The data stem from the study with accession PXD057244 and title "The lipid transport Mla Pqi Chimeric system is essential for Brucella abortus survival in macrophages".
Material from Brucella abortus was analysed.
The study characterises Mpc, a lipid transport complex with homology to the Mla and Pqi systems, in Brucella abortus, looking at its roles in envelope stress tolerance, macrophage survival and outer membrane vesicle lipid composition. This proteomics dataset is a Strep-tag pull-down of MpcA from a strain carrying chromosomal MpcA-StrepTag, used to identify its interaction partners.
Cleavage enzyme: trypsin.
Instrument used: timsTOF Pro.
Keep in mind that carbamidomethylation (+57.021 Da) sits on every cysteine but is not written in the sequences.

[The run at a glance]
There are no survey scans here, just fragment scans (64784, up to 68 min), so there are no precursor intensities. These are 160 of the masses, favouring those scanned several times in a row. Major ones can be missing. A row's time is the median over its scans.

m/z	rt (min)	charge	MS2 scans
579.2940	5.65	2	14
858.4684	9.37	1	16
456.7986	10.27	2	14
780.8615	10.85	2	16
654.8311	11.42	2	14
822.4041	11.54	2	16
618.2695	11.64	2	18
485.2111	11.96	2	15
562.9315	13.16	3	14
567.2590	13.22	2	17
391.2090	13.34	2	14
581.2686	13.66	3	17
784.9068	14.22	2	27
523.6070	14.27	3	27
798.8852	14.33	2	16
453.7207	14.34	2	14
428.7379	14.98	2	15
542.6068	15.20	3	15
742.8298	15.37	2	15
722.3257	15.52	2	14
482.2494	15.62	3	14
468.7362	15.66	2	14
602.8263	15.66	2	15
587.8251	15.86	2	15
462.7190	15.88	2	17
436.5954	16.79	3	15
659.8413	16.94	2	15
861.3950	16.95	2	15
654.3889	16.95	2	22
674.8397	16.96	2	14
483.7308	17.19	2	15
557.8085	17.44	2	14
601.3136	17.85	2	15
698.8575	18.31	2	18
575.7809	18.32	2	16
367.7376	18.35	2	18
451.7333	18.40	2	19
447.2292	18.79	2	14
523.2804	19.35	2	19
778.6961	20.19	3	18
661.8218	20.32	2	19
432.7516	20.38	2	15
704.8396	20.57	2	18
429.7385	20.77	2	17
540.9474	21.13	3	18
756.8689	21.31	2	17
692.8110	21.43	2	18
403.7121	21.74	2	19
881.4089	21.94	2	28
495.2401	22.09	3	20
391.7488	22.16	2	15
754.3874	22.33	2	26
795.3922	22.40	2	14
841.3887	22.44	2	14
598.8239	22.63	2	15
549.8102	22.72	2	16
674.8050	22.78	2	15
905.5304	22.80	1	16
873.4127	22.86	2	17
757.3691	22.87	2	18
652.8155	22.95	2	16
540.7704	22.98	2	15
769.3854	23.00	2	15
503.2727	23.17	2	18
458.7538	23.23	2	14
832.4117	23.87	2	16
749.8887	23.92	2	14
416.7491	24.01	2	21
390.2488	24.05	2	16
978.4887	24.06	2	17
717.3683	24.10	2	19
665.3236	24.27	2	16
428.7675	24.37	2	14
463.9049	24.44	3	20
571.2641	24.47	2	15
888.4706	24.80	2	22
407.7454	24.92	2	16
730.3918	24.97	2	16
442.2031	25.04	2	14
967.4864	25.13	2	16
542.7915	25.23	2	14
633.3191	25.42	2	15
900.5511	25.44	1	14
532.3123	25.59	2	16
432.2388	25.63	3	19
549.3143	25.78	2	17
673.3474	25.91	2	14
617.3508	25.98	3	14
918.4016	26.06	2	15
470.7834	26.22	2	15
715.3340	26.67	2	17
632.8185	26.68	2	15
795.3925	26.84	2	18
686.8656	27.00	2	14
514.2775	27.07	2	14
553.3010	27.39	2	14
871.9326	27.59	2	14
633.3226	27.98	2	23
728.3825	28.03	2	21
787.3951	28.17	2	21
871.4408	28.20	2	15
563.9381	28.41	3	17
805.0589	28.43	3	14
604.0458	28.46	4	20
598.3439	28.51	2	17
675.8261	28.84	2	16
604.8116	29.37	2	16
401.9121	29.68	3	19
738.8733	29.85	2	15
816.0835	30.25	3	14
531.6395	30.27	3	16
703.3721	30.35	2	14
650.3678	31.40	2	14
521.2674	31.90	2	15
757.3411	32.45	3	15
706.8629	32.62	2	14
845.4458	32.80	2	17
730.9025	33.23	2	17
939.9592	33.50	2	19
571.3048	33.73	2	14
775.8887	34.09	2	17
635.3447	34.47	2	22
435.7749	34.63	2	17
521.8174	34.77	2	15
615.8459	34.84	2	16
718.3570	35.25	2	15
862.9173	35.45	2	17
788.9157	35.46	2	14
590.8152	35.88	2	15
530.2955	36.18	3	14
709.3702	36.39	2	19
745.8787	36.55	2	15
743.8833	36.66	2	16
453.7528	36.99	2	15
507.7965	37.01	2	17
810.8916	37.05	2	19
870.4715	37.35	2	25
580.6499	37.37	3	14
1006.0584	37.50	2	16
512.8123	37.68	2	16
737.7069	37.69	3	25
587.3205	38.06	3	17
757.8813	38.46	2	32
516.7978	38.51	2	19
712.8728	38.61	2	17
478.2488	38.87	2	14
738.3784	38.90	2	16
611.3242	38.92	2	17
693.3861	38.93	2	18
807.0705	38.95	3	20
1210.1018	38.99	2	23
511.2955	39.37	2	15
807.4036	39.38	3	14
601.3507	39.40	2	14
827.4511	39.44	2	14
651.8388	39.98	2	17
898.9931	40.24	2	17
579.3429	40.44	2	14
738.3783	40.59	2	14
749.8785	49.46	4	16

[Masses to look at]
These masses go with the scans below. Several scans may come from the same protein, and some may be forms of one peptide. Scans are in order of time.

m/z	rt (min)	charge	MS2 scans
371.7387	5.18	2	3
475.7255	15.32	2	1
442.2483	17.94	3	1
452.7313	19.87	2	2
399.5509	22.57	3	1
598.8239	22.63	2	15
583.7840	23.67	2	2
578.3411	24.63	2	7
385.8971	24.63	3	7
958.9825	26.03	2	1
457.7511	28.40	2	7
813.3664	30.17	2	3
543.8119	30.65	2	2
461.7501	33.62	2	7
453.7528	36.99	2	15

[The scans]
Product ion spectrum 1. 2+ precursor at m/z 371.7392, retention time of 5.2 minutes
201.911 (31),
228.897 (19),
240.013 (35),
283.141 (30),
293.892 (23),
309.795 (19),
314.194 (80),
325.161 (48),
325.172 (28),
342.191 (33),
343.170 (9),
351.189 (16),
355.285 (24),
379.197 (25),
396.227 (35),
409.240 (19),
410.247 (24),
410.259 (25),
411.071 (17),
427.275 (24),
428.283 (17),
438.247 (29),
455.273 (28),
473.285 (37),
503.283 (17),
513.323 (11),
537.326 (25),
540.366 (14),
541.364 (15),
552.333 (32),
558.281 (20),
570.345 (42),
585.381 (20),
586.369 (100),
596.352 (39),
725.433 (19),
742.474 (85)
Leading candidate: RGGAILR - highly likely
Source protein: Amino acid dehydrogenase, hypothetical (BruAb2_0596, Q578C5)
Explained peaks: y(6) 586.369 | a(4) 314.194 | b(4)-NH3 325.161 | b(4) 342.191 | b(5)-NH3 438.247 | b(5) 455.273 | a(5) 427.275

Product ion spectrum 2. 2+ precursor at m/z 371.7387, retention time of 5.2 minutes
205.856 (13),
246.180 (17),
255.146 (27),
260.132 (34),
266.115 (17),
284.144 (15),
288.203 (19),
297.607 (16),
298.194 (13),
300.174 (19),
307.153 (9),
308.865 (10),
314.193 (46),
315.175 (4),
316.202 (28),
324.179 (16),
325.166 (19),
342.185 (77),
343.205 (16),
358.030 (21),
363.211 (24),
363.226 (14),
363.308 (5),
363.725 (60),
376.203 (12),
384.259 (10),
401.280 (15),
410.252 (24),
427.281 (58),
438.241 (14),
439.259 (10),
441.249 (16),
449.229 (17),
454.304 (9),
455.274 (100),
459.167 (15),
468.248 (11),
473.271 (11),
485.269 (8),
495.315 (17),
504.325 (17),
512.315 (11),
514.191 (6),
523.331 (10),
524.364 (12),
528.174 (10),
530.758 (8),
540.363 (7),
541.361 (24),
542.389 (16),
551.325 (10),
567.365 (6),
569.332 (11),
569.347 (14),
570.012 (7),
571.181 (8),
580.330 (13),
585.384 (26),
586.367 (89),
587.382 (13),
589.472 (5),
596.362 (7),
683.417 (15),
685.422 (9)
The same precursor as scan 1 and at about the same time. Shared peaks include scan 1's b(4), b(5) and y(6).
Leading candidate: RGGAILR - more likely than not
Source protein: Amino acid dehydrogenase, hypothetical (BruAb2_0596, Q578C5), if the peptide is right
Explained peaks: b(5) 455.274 | y(6) 586.367 | b(4) 342.185 | a(5) 427.281 | a(4) 314.193 | b(4)-NH3 325.166 | y(2) 288.203 | b(4)-H2O 324.179 | y(3) 401.280 | precursor-NH3^2 363.226 | b(5)-NH3 438.241 | y(6)-NH3 569.347 | y(5)-NH3 512.315 | y(3)-NH3 384.259 | b(6)-NH3 551.325

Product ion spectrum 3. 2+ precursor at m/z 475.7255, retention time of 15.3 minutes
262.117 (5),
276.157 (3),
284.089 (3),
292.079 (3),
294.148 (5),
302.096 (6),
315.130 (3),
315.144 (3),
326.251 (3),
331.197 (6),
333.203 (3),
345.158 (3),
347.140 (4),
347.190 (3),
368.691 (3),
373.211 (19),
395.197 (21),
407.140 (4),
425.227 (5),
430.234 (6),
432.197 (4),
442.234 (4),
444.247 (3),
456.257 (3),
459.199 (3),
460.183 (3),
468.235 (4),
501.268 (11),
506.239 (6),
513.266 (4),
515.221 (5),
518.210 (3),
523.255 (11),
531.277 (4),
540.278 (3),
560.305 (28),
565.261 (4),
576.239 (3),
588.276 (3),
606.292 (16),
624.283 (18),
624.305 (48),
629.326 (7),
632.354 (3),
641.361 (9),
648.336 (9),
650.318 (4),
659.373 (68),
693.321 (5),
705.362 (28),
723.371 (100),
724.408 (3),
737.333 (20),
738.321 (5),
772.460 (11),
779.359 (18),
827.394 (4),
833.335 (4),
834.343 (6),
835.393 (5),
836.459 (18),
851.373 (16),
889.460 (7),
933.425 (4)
Leading candidate: VNMCVAEK - highly likely
Source protein: DUF1036 domain-containing protein (BruAb1_1734, Q57BD2)
Explained peaks: y(6) 737.333 | y(7) 851.373 | y(5) 606.292 | y(7)-NH3 834.343 | y(5)-H2O 588.276 | y(3) 347.190 | y(2) 276.157 | b(3) 345.158
Likely also present: DEGFGAPEK/2 at m/z 475.22, with b(3) 302.096 | y(4) 444.247 | y(5) 501.268 | y(6) 648.336

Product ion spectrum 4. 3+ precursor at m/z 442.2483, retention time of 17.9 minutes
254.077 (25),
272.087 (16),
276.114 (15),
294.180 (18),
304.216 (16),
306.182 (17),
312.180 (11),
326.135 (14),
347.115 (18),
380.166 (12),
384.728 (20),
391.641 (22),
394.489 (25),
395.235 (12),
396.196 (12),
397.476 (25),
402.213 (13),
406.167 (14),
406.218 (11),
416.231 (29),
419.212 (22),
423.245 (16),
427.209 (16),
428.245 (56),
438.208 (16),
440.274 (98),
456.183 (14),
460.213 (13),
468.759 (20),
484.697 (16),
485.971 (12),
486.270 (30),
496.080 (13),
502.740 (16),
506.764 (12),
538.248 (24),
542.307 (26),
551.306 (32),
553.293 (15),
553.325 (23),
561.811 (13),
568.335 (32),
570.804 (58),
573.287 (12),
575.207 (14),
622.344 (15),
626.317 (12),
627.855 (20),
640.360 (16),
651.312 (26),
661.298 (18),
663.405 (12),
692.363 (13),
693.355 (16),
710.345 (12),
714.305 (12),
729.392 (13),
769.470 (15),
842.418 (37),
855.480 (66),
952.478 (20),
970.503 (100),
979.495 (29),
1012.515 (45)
Leading candidate: ALGLDSSLQHRK - almost certain
Source protein: DUF3597 domain-containing protein (BruAb2_0856, Q577D7)
Explained peaks: y(8) 970.503 | y(3) 440.274 | y(7) 855.480 | y(10)^2 570.804 | y(7)^2 428.245 | y(4) 568.335 | y(4)-NH3 551.306 | y(9)^2 542.307 | y(6)^2 384.728 | y(3)-NH3 423.245 | y(10)-H2O^2 561.811 | b(7)-H2O 626.317

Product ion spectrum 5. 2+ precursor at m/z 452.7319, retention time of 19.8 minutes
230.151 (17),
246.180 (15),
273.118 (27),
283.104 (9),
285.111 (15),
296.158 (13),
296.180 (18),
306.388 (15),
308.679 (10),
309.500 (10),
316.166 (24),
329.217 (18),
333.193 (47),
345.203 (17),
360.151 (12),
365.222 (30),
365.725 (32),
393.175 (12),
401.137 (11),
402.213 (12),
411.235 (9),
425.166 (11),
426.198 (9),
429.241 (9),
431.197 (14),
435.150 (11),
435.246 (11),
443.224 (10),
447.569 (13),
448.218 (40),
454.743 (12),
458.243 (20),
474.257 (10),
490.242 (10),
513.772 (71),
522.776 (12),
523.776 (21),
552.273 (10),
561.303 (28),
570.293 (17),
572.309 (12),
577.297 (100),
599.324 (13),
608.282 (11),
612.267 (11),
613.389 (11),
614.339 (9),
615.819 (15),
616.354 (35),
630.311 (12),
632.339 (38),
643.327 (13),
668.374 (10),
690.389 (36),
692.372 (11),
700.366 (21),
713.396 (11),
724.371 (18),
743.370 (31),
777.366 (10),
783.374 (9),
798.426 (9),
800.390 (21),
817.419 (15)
Leading candidate: SGQALN(+0.98)WK - almost certain
Source protein: DUF3597 domain-containing protein (BruAb2_0856, Q577D7)
Explained peaks: y(2) 333.193 | y(3) 448.218 | y(5) 632.339 | y(6)-NH3 743.370 | y(4) 561.303 | b(3) 273.118 | y(2)-NH3 316.166 | y(7)-NH3 800.390 | y(7) 817.419 | y(3)-NH3 431.197

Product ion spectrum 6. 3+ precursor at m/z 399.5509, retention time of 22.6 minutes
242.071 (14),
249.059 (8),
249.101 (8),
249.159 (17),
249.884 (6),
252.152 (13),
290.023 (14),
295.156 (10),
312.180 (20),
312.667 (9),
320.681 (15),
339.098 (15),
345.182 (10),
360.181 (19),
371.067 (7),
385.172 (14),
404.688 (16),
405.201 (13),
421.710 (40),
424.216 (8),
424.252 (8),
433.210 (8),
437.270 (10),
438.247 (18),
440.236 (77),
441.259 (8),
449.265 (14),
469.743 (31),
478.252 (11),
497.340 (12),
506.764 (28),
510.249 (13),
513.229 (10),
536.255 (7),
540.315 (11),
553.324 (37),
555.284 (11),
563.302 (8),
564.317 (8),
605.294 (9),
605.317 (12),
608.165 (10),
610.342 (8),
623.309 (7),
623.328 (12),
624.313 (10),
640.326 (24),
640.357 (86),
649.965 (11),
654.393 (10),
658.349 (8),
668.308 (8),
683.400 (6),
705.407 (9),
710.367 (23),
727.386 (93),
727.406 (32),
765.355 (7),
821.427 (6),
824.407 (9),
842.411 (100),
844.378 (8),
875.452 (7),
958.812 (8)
Against scan 4, this peptide measures about 128.09 Da lighter. Shifted by that mass, divided by the ion's charge: that scan's y(3) to 312.180 (y(2) here), y(4) to 440.236 (y(3) here), y(6)^2 to 320.681 (y(5)^2 here), y(7) to 727.386 (y(6) here), y(8) to 842.411 (y(7) here).
Leading candidate: ALGLDSSLQHR - almost certain
Source protein: DUF3597 domain-containing protein (BruAb2_0856, Q577D7)
Explained peaks: y(7) 842.411 | y(6) 727.386 | y(5) 640.357 | y(3) 440.236 | y(7)^2 421.710 | y(4) 553.324 | y(8)-NH3^2 469.743 | y(9)^2 506.764 | y(6)-NH3 710.367 | y(2) 312.180 | y(5)^2 320.681 | y(5)-NH3 623.328 | y(8)^2 478.252 | y(2)-NH3 295.156 | y(7)-H2O 824.407 | y(10)^2 563.302

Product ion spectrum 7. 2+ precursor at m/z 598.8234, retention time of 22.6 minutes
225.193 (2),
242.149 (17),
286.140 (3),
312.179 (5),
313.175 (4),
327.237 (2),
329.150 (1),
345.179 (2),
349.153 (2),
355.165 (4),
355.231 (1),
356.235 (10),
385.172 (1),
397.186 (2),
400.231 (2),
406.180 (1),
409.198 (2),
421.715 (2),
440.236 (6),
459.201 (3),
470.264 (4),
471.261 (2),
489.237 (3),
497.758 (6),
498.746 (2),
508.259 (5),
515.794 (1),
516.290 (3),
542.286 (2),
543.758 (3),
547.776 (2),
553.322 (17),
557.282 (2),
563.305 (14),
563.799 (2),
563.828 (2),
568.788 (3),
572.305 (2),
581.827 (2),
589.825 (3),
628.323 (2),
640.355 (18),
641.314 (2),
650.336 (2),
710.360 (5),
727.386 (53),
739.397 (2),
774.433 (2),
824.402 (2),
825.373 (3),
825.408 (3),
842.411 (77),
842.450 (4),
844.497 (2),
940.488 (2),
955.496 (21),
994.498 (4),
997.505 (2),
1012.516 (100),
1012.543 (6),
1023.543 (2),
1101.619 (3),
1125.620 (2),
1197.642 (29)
Same neutral mass as scan 6, in a different charge state and at about the same time. Recurring here: that scan's y(2), y(3), y(4), y(5), y(6), y(7), y(7)^2 and y(10)^2.
Leading candidate: ALGLDSSLQHR - almost certain
Source protein: DUF3597 domain-containing protein (BruAb2_0856, Q577D7)
Explained peaks: y(9) 1012.516 | y(7) 842.411 | y(6) 727.386 | y(8) 955.496 | y(5) 640.355 | b(3) 242.149 | y(4) 553.322 | y(10)^2 563.305 | y(3) 440.236 | y(9)-H2O^2 497.758 | y(6)-NH3 710.360 | y(2) 312.179 | b(5) 470.264 | y(9)-H2O 994.498 | precursor-H2O^2 589.825 | int GLD 286.140 | a(4) 327.237 | b(8)-H2O 739.397 | y(10) 1125.620 | y(7)^2 421.715 | y(7)-H2O 824.402 | b(4) 355.231

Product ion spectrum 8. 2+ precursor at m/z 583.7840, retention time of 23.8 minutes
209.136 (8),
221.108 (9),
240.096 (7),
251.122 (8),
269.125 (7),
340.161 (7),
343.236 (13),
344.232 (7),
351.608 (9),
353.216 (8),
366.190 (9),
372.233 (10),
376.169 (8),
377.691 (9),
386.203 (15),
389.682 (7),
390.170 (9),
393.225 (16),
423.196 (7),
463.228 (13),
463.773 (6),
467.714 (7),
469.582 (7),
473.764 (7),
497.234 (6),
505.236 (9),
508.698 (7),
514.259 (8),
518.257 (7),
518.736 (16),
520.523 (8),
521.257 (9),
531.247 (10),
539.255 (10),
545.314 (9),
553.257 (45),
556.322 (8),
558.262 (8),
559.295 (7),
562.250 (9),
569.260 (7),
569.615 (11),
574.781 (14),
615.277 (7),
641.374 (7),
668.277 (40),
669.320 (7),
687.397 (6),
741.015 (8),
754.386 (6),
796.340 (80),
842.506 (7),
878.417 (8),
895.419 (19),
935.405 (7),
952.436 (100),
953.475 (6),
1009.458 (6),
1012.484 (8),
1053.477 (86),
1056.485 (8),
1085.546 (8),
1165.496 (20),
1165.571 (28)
Leading candidate: ITGVQDCFAR - almost certain
Source protein: DUF1036 domain-containing protein (BruAb1_1734, Q57BD2)
Explained peaks: y(8) 952.436 | y(9) 1053.477 | y(6) 796.340 | y(4) 553.257 | y(5) 668.277 | y(7) 895.419 | y(9)-NH3^2 518.736 | y(3) 393.225 | int TGVQ 386.203 | precursor-H2O^2 574.781 | b(4)-H2O 353.216 | y(8)-H2O^2 467.714 | y(8)-NH3 935.405

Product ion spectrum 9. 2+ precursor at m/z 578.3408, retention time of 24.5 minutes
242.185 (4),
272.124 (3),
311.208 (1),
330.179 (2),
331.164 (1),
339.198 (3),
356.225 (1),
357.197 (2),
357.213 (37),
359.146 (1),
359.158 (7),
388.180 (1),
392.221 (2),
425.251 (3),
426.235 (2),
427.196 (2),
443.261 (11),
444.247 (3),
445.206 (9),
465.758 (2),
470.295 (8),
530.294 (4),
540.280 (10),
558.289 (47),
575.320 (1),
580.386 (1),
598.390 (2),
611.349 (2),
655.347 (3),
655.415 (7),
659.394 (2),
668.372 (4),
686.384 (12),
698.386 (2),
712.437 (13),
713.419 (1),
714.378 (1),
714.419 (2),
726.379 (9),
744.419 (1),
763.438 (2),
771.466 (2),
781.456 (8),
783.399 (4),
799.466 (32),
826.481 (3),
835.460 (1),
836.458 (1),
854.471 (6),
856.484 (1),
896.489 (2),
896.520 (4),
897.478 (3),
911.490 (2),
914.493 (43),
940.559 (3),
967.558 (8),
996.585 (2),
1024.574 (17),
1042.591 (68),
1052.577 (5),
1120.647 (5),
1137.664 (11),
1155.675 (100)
Leading candidate: LKDSGGKLPAGL - almost certain
Source protein: DUF3597 domain-containing protein (BruAb2_0856, Q577D7)
Explained peaks: precursor 1155.675 | y(11) 1042.591 | b(6) 558.289 | y(10) 914.493 | b(3) 357.213 | b(8) 799.466 | b(11) 1024.574 | y(8) 712.437 | b(7) 686.384 | b(6)-H2O 540.280 | b(10) 967.558 | y(5) 470.295 | b(8)-H2O 781.456 | y(7) 655.415 | b(9) 896.520 | b(7)-H2O 668.372 | a(6) 530.294 | b(2) 242.185 | y(10)-NH3 897.478 | b(3)-H2O 339.198 | b(4) 444.247 | a(11) 996.585 | int SGGK 330.179 | b(4)-H2O 426.235 | y(10)-H2O 896.489 | y(6) 598.390 | int KDS 331.164 | int KDSG 388.180

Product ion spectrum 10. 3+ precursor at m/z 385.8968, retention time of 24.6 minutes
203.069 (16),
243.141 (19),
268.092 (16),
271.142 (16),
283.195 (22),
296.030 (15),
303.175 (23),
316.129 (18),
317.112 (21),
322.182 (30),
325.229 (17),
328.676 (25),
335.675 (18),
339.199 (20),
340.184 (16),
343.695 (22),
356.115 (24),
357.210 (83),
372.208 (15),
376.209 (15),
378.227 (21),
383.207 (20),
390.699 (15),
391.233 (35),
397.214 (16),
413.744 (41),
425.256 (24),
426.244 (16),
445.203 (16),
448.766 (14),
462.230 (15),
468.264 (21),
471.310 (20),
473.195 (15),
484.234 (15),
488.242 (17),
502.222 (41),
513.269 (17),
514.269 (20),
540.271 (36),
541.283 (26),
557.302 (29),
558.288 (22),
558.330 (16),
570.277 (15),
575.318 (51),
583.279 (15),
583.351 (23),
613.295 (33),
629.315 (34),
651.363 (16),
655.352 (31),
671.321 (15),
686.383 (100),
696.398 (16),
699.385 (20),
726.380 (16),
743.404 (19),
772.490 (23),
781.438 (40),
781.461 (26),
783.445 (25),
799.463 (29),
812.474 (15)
The same neutral mass as scan 9, at another charge and at about the same time. Recurring here: scan 9's b(3), b(6), b(7) and b(8).
Leading candidate: LKDSGGKLPAGL - highly likely
Source protein: DUF3597 domain-containing protein (BruAb2_0856, Q577D7)
Explained peaks: b(7) 686.383 | b(3) 357.210 | b(6)-H2O 540.271 | b(8)-H2O^2 391.233 | b(8) 799.463 | b(8)-H2O 781.461 | b(7)^2 343.695 | b(6) 558.288 | int DSGG 317.112 | b(3)-H2O 339.199 | b(3)-NH3 340.184 | b(5)-NH3 484.234 | b(9)^2 448.766

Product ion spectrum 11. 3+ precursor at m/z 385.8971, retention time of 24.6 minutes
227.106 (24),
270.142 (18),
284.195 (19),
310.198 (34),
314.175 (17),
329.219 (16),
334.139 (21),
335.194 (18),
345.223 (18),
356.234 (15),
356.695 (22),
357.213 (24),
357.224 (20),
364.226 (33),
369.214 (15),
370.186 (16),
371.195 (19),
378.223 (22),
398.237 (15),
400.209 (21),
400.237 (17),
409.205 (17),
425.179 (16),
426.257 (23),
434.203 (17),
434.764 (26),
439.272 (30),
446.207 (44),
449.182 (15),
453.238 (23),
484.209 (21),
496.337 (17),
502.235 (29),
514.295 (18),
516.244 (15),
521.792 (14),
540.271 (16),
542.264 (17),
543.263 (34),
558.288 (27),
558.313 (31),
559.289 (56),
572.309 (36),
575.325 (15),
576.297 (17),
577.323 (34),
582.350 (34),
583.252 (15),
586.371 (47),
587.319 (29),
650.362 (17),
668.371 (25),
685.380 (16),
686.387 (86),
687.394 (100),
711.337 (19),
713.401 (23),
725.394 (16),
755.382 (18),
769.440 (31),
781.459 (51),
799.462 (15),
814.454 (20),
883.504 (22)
The same precursor as scan 10 and at about the same time. Shared peaks include scan 10's b(3), b(6), b(7) and b(8).
Leading candidate: LKDSGGKLPAGL - highly likely
Source protein: DUF3597 domain-containing protein (BruAb2_0856, Q577D7)
Explained peaks: b(7) 686.387 | b(8)-H2O 781.459 | b(6) 558.288 | b(7)-H2O 668.371 | b(3) 357.213 | b(8)^2 400.237 | a(3) 329.219 | b(6)-H2O 540.271 | b(8) 799.462 | y(11)^2 521.792

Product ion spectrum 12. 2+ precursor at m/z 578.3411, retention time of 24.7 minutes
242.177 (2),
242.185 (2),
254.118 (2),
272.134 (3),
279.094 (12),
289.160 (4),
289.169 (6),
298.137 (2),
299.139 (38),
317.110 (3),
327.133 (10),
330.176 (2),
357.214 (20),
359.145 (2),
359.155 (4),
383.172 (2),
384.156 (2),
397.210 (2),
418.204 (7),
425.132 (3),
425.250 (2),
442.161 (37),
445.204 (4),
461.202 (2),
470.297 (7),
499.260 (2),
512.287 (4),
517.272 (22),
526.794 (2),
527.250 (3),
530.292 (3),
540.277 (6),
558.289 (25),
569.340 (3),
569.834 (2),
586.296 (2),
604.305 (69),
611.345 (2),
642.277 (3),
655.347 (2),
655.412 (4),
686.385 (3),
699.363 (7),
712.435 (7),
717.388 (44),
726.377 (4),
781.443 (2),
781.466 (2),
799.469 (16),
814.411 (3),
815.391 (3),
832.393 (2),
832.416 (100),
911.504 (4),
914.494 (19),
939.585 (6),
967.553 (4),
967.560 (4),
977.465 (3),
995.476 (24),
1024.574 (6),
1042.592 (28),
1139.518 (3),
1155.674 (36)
The same precursor as scan 9 and at about the same time. The peaks in common include scan 9's b(8), b(10), b(11), y(5), y(7), y(8), y(10) and y(11).
Leading candidate: LKDSGGKLPAGL - almost certain
Source protein: DUF3597 domain-containing protein (BruAb2_0856, Q577D7)
Explained peaks: precursor 1155.674 | y(11) 1042.592 | b(6) 558.289 | b(3) 357.214 | y(10) 914.494 | b(8) 799.469 | y(5) 470.297 | y(8) 712.435 | b(6)-H2O 540.277 | b(11) 1024.574 | b(10) 967.560 | y(7) 655.412 | b(7) 686.385 | a(6) 530.292 | precursor-H2O^2 569.340 | int DSGG 317.110 | precursor-NH3^2 569.834 | b(2) 242.185 | int SGGK 330.176 | b(8)-H2O 781.466

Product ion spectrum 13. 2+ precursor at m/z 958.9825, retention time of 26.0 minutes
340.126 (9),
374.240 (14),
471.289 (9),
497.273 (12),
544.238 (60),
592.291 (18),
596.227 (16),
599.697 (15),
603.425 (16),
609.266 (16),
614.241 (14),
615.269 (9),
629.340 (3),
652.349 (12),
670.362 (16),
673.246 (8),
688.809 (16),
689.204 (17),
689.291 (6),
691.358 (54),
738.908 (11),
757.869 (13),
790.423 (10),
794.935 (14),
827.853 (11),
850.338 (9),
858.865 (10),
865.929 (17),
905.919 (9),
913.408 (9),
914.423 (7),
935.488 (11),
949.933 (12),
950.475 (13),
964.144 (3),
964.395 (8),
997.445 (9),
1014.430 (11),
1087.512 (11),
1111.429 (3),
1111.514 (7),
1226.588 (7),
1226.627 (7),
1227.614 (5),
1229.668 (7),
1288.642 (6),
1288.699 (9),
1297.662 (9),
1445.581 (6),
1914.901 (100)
Leading candidate: LSNNDSGPQTIVVTEGASK - highly likely
Source protein: Uncharacterized protein (BruAb1_1321, Q57CH9)
Explained peaks: b(5) 544.238 | y(7) 691.358 | y(6) 592.291 | b(6)-NH3 614.241 | precursor-NH3^2 950.475 | b(10) 1014.430 | y(8) 790.423 | b(9) 913.408 | b(12) 1226.588 | y(12) 1229.668

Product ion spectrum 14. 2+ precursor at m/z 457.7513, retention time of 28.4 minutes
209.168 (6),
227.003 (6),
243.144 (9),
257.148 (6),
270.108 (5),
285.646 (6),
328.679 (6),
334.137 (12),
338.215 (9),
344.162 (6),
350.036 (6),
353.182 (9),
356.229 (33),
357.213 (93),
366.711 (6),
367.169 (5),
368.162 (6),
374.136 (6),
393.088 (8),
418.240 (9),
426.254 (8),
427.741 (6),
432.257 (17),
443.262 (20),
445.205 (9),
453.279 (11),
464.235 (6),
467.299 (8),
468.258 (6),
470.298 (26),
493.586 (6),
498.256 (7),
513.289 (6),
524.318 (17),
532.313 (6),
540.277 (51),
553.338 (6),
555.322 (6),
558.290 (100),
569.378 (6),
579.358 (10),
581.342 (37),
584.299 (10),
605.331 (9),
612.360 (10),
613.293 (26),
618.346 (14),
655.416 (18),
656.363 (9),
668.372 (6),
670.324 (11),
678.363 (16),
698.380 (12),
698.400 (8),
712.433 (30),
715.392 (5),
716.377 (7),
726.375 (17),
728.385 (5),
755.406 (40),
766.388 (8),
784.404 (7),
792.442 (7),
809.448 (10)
Against scan 9, the neutral mass is about 241.18 Da lighter. Recurring here: scan 9's y(5), y(7) and y(8). Shifted by that mass: that scan's b(7) to 445.205 (b(5) here), b(8) to 558.290 (b(6) here), b(10) to 726.375 (b(8) here), y(6) to 357.213 (y(4) here).
Leading candidate: DSGGKLPAGL - almost certain
Source protein: DUF3597 domain-containing protein (BruAb2_0856, Q577D7)
Explained peaks: b(6) 558.290 | y(4) 357.213 | b(6)-H2O 540.277 | int GGKL 356.229 | y(8) 712.433 | y(5) 470.298 | y(7) 655.416 | b(8) 726.375 | a(8) 698.380 | b(5) 445.205 | int GGK 243.144

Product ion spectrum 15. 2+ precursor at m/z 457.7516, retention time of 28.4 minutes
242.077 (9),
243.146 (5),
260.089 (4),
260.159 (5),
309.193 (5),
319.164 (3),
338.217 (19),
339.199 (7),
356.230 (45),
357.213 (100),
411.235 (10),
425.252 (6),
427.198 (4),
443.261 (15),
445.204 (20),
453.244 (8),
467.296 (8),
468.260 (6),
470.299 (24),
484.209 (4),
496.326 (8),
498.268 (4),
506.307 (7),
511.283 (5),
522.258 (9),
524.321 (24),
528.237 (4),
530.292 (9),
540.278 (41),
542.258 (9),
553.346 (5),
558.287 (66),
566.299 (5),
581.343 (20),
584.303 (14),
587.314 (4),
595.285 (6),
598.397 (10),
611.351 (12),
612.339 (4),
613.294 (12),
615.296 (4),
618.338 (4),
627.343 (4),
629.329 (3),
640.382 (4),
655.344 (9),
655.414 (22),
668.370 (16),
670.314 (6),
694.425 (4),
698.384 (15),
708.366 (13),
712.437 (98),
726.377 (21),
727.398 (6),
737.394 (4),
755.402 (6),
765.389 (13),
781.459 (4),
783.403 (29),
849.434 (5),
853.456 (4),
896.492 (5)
The same precursor as scan 14 and at about the same time. Recurring here: scan 14's b(5), b(6), b(8), y(4), y(5), y(7) and y(8).
Leading candidate: DSGGKLPAGL - almost certain
Source protein: DUF3597 domain-containing protein (BruAb2_0856, Q577D7)
Explained peaks: y(4) 357.213 | y(8) 712.437 | b(6) 558.287 | int GGKL 356.230 | b(6)-H2O 540.278 | b(9) 783.403 | y(5) 470.299 | y(7) 655.414 | b(8) 726.377 | b(5) 445.204 | a(8) 698.384 | b(8)-H2O 708.366 | b(9)-H2O 765.389 | y(6) 598.397 | b(7) 655.344 | a(6) 530.292 | b(3)-H2O 242.077 | a(9) 755.402 | int GGK 243.146 | y(3) 260.159 | b(5)-H2O 427.198 | b(3) 260.089 | y(9)-H2O 781.459 | a(7) 627.343 | b(7)-H2O^2 319.164

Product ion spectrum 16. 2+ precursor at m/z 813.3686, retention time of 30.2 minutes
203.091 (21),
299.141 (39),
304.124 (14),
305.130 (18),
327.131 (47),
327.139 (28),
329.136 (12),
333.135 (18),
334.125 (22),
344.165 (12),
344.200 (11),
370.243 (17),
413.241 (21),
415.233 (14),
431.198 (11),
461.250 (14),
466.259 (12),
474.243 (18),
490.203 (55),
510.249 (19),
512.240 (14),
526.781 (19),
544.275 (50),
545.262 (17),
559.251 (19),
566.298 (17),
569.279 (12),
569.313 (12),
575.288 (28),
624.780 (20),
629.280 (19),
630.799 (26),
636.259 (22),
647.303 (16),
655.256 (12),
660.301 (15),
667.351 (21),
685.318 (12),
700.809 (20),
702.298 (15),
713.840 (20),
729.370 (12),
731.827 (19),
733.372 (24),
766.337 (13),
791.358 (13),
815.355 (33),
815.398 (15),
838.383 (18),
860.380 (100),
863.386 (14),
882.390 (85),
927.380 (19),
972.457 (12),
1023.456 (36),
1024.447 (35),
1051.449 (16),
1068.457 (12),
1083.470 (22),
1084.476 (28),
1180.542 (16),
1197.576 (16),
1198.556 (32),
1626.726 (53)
Leading candidate: YYYLYAEDAQGGGR - almost certain
Source protein: DUF1036 domain-containing protein (BruAb1_1734, Q57BD2)
Explained peaks: y(9) 860.380 | b(2) 327.131 | a(2) 299.141 | y(13)^2 731.827 | y(5) 474.243 | y(7) 660.301 | b(5) 766.337

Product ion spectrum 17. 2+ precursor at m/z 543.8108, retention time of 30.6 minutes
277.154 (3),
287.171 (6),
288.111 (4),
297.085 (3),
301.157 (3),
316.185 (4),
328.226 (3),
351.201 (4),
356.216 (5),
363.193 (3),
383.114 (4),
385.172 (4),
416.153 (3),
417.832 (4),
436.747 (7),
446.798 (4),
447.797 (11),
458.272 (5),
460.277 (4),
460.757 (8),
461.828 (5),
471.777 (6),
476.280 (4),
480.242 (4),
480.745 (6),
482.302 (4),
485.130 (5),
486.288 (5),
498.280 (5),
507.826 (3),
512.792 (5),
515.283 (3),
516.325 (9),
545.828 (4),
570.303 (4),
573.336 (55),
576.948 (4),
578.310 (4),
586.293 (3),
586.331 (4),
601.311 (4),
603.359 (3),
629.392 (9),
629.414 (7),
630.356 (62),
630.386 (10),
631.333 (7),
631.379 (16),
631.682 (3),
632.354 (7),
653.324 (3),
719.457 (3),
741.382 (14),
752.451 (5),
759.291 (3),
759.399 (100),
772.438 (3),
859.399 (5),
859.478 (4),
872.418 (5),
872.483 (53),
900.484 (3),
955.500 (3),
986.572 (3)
Leading candidate: TLIEGPLTSR - almost certain
Source protein: DUF1036 domain-containing protein (BruAb1_1734, Q57BD2)
Explained peaks: y(7) 759.399 | y(6) 630.356 | y(5) 573.336 | y(8) 872.483 | y(7)-H2O 741.382 | y(8)^2 436.747 | y(5)^2 287.171 | y(4)-H2O 458.272 | int LIE 356.216 | y(4) 476.280 | y(3) 363.193 | b(3) 328.226

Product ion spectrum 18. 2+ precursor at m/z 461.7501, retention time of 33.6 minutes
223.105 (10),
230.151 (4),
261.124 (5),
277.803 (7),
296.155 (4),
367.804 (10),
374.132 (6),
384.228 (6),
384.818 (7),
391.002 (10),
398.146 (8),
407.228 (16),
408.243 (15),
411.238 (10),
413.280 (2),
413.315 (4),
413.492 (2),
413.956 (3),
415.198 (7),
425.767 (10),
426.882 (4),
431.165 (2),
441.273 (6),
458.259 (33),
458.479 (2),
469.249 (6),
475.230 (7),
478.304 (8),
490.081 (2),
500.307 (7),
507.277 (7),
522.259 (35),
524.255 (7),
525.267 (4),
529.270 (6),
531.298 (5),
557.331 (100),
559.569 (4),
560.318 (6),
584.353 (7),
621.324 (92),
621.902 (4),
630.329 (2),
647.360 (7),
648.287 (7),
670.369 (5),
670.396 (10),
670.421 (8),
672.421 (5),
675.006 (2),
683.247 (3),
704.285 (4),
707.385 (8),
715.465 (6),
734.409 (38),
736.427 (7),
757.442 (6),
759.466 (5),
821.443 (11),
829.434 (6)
Leading candidate: TSIVDLM(+15.99)K - almost certain
Source protein: DUF3597 domain-containing protein (BruAb2_0856, Q577D7)
Explained peaks: y(5)-CH4SO 557.331 | y(5) 621.324 | y(6) 734.409 | y(4) 522.259 | y(4)-CH4SO 458.259 | y(3) 407.228 | y(7) 821.443 | int IVDL 441.273 | y(7)-CH4SO 757.442 | y(2)-CH4SO 230.151

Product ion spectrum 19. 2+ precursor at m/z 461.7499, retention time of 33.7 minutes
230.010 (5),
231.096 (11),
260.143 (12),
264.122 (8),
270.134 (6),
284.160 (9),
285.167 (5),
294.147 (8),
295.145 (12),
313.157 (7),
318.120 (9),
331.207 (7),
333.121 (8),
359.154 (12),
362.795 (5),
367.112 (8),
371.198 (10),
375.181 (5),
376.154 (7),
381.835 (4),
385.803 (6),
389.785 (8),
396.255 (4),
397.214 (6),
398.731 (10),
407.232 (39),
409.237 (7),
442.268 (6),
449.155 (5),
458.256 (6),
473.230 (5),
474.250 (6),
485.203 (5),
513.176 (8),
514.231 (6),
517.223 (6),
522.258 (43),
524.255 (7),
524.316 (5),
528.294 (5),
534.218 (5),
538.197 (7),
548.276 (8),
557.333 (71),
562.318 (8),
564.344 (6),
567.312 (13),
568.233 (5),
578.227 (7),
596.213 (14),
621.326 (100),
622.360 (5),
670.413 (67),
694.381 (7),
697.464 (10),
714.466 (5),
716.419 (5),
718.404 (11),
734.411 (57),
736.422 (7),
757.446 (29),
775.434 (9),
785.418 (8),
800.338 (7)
The same precursor as scan 18 and at about the same time. Recurring here: that scan's y(3), y(4), y(5) and y(6).
Leading candidate: TSIVDLM(+15.99)K - almost certain
Source protein: DUF3597 domain-containing protein (BruAb2_0856, Q577D7)
Explained peaks: y(5) 621.326 | y(5)-CH4SO 557.333 | y(6)-CH4SO 670.413 | y(6) 734.411 | y(4) 522.258 | y(3) 407.232 | y(7)-CH4SO 757.446 | b(3)-H2O 284.160 | y(2) 294.147 | int DLM(+15.99) 376.154

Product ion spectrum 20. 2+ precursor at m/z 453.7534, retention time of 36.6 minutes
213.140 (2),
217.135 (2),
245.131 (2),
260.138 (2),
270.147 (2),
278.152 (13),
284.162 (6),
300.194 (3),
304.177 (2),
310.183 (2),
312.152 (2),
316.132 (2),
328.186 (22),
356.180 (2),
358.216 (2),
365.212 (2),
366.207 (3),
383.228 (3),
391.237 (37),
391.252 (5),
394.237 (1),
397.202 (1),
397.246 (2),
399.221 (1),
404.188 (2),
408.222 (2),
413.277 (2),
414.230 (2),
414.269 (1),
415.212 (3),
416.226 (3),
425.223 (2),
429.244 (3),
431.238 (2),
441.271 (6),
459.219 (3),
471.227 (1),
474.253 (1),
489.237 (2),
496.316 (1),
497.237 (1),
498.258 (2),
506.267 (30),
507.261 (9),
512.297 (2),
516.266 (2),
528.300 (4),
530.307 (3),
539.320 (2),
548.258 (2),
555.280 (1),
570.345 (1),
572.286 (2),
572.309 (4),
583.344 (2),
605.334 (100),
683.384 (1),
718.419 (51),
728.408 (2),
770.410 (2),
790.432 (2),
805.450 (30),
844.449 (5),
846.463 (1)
Against scan 19, the neutral mass is about 15.99 Da lighter. Shifted by that mass: scan 19's y(2) to 278.152, y(3) to 391.237, y(4) to 506.267, y(5) to 605.334, y(6) to 718.419.
Leading candidate: TSIVDLMK - almost certain
Source protein: DUF3597 domain-containing protein (BruAb2_0856, Q577D7)
Explained peaks: y(5) 605.334 | y(6) 718.419 | y(3) 391.237 | y(4) 506.267 | y(7) 805.450 | int IVD 328.186 | y(2) 278.152 | int IVDL 441.271 | b(3)-H2O 284.162 | b(4)-H2O 383.228 | int SIV 300.194 | b(5) 516.266 | int LM 245.131 | y(4)-NH3 489.237 | int LM-CO 217.135 | b(5)-H2O 498.258

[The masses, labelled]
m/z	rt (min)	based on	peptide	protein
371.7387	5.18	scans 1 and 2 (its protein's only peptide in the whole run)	RGGAILR	Amino acid dehydrogenase, hypothetical (Q578C5) (rests on one peptide)
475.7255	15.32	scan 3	VNMCVAEK	DUF1036 domain-containing protein (Q57BD2)
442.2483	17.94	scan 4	ALGLDSSLQHRK	DUF3597 domain-containing protein (Q577D7)
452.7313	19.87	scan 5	SGQALN(+0.98)WK	DUF3597 domain-containing protein (Q577D7)
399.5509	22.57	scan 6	ALGLDSSLQHR	DUF3597 domain-containing protein (Q577D7)
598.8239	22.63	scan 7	ALGLDSSLQHR	DUF3597 domain-containing protein (Q577D7)
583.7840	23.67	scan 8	ITGVQDCFAR	DUF1036 domain-containing protein (Q57BD2)
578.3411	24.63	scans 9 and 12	LKDSGGKLPAGL	DUF3597 domain-containing protein (Q577D7)
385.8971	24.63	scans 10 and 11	LKDSGGKLPAGL	DUF3597 domain-containing protein (Q577D7)
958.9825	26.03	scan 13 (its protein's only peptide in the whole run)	LSNNDSGPQTIVVTEGASK	Uncharacterized protein (Q57CH9) (rests on one peptide)
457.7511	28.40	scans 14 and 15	DSGGKLPAGL	DUF3597 domain-containing protein (Q577D7)
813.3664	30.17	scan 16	YYYLYAEDAQGGGR	DUF1036 domain-containing protein (Q57BD2)
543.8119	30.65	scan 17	TLIEGPLTSR	DUF1036 domain-containing protein (Q57BD2)
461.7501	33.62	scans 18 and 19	TSIVDLM(+15.99)K	DUF3597 domain-containing protein (Q577D7)
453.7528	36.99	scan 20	TSIVDLMK	DUF3597 domain-containing protein (Q577D7)

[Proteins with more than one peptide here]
- Scans 3, 8, 16 and 17: 4 peptides of DUF1036 domain-containing protein (BruAb1_1734, Q57BD2). These scans cover residues 66-89, 94-101 and 105-114 of its 153 residues.
- Scans 4, 5, 6, 7, 9, 10, 11, 12, 14, 15, 18, 19 and 20: 6 peptides of DUF3597 domain-containing protein (BruAb2_0856, Q577D7). These scans cover residues 62-89 and 119-130 of its 130 residues.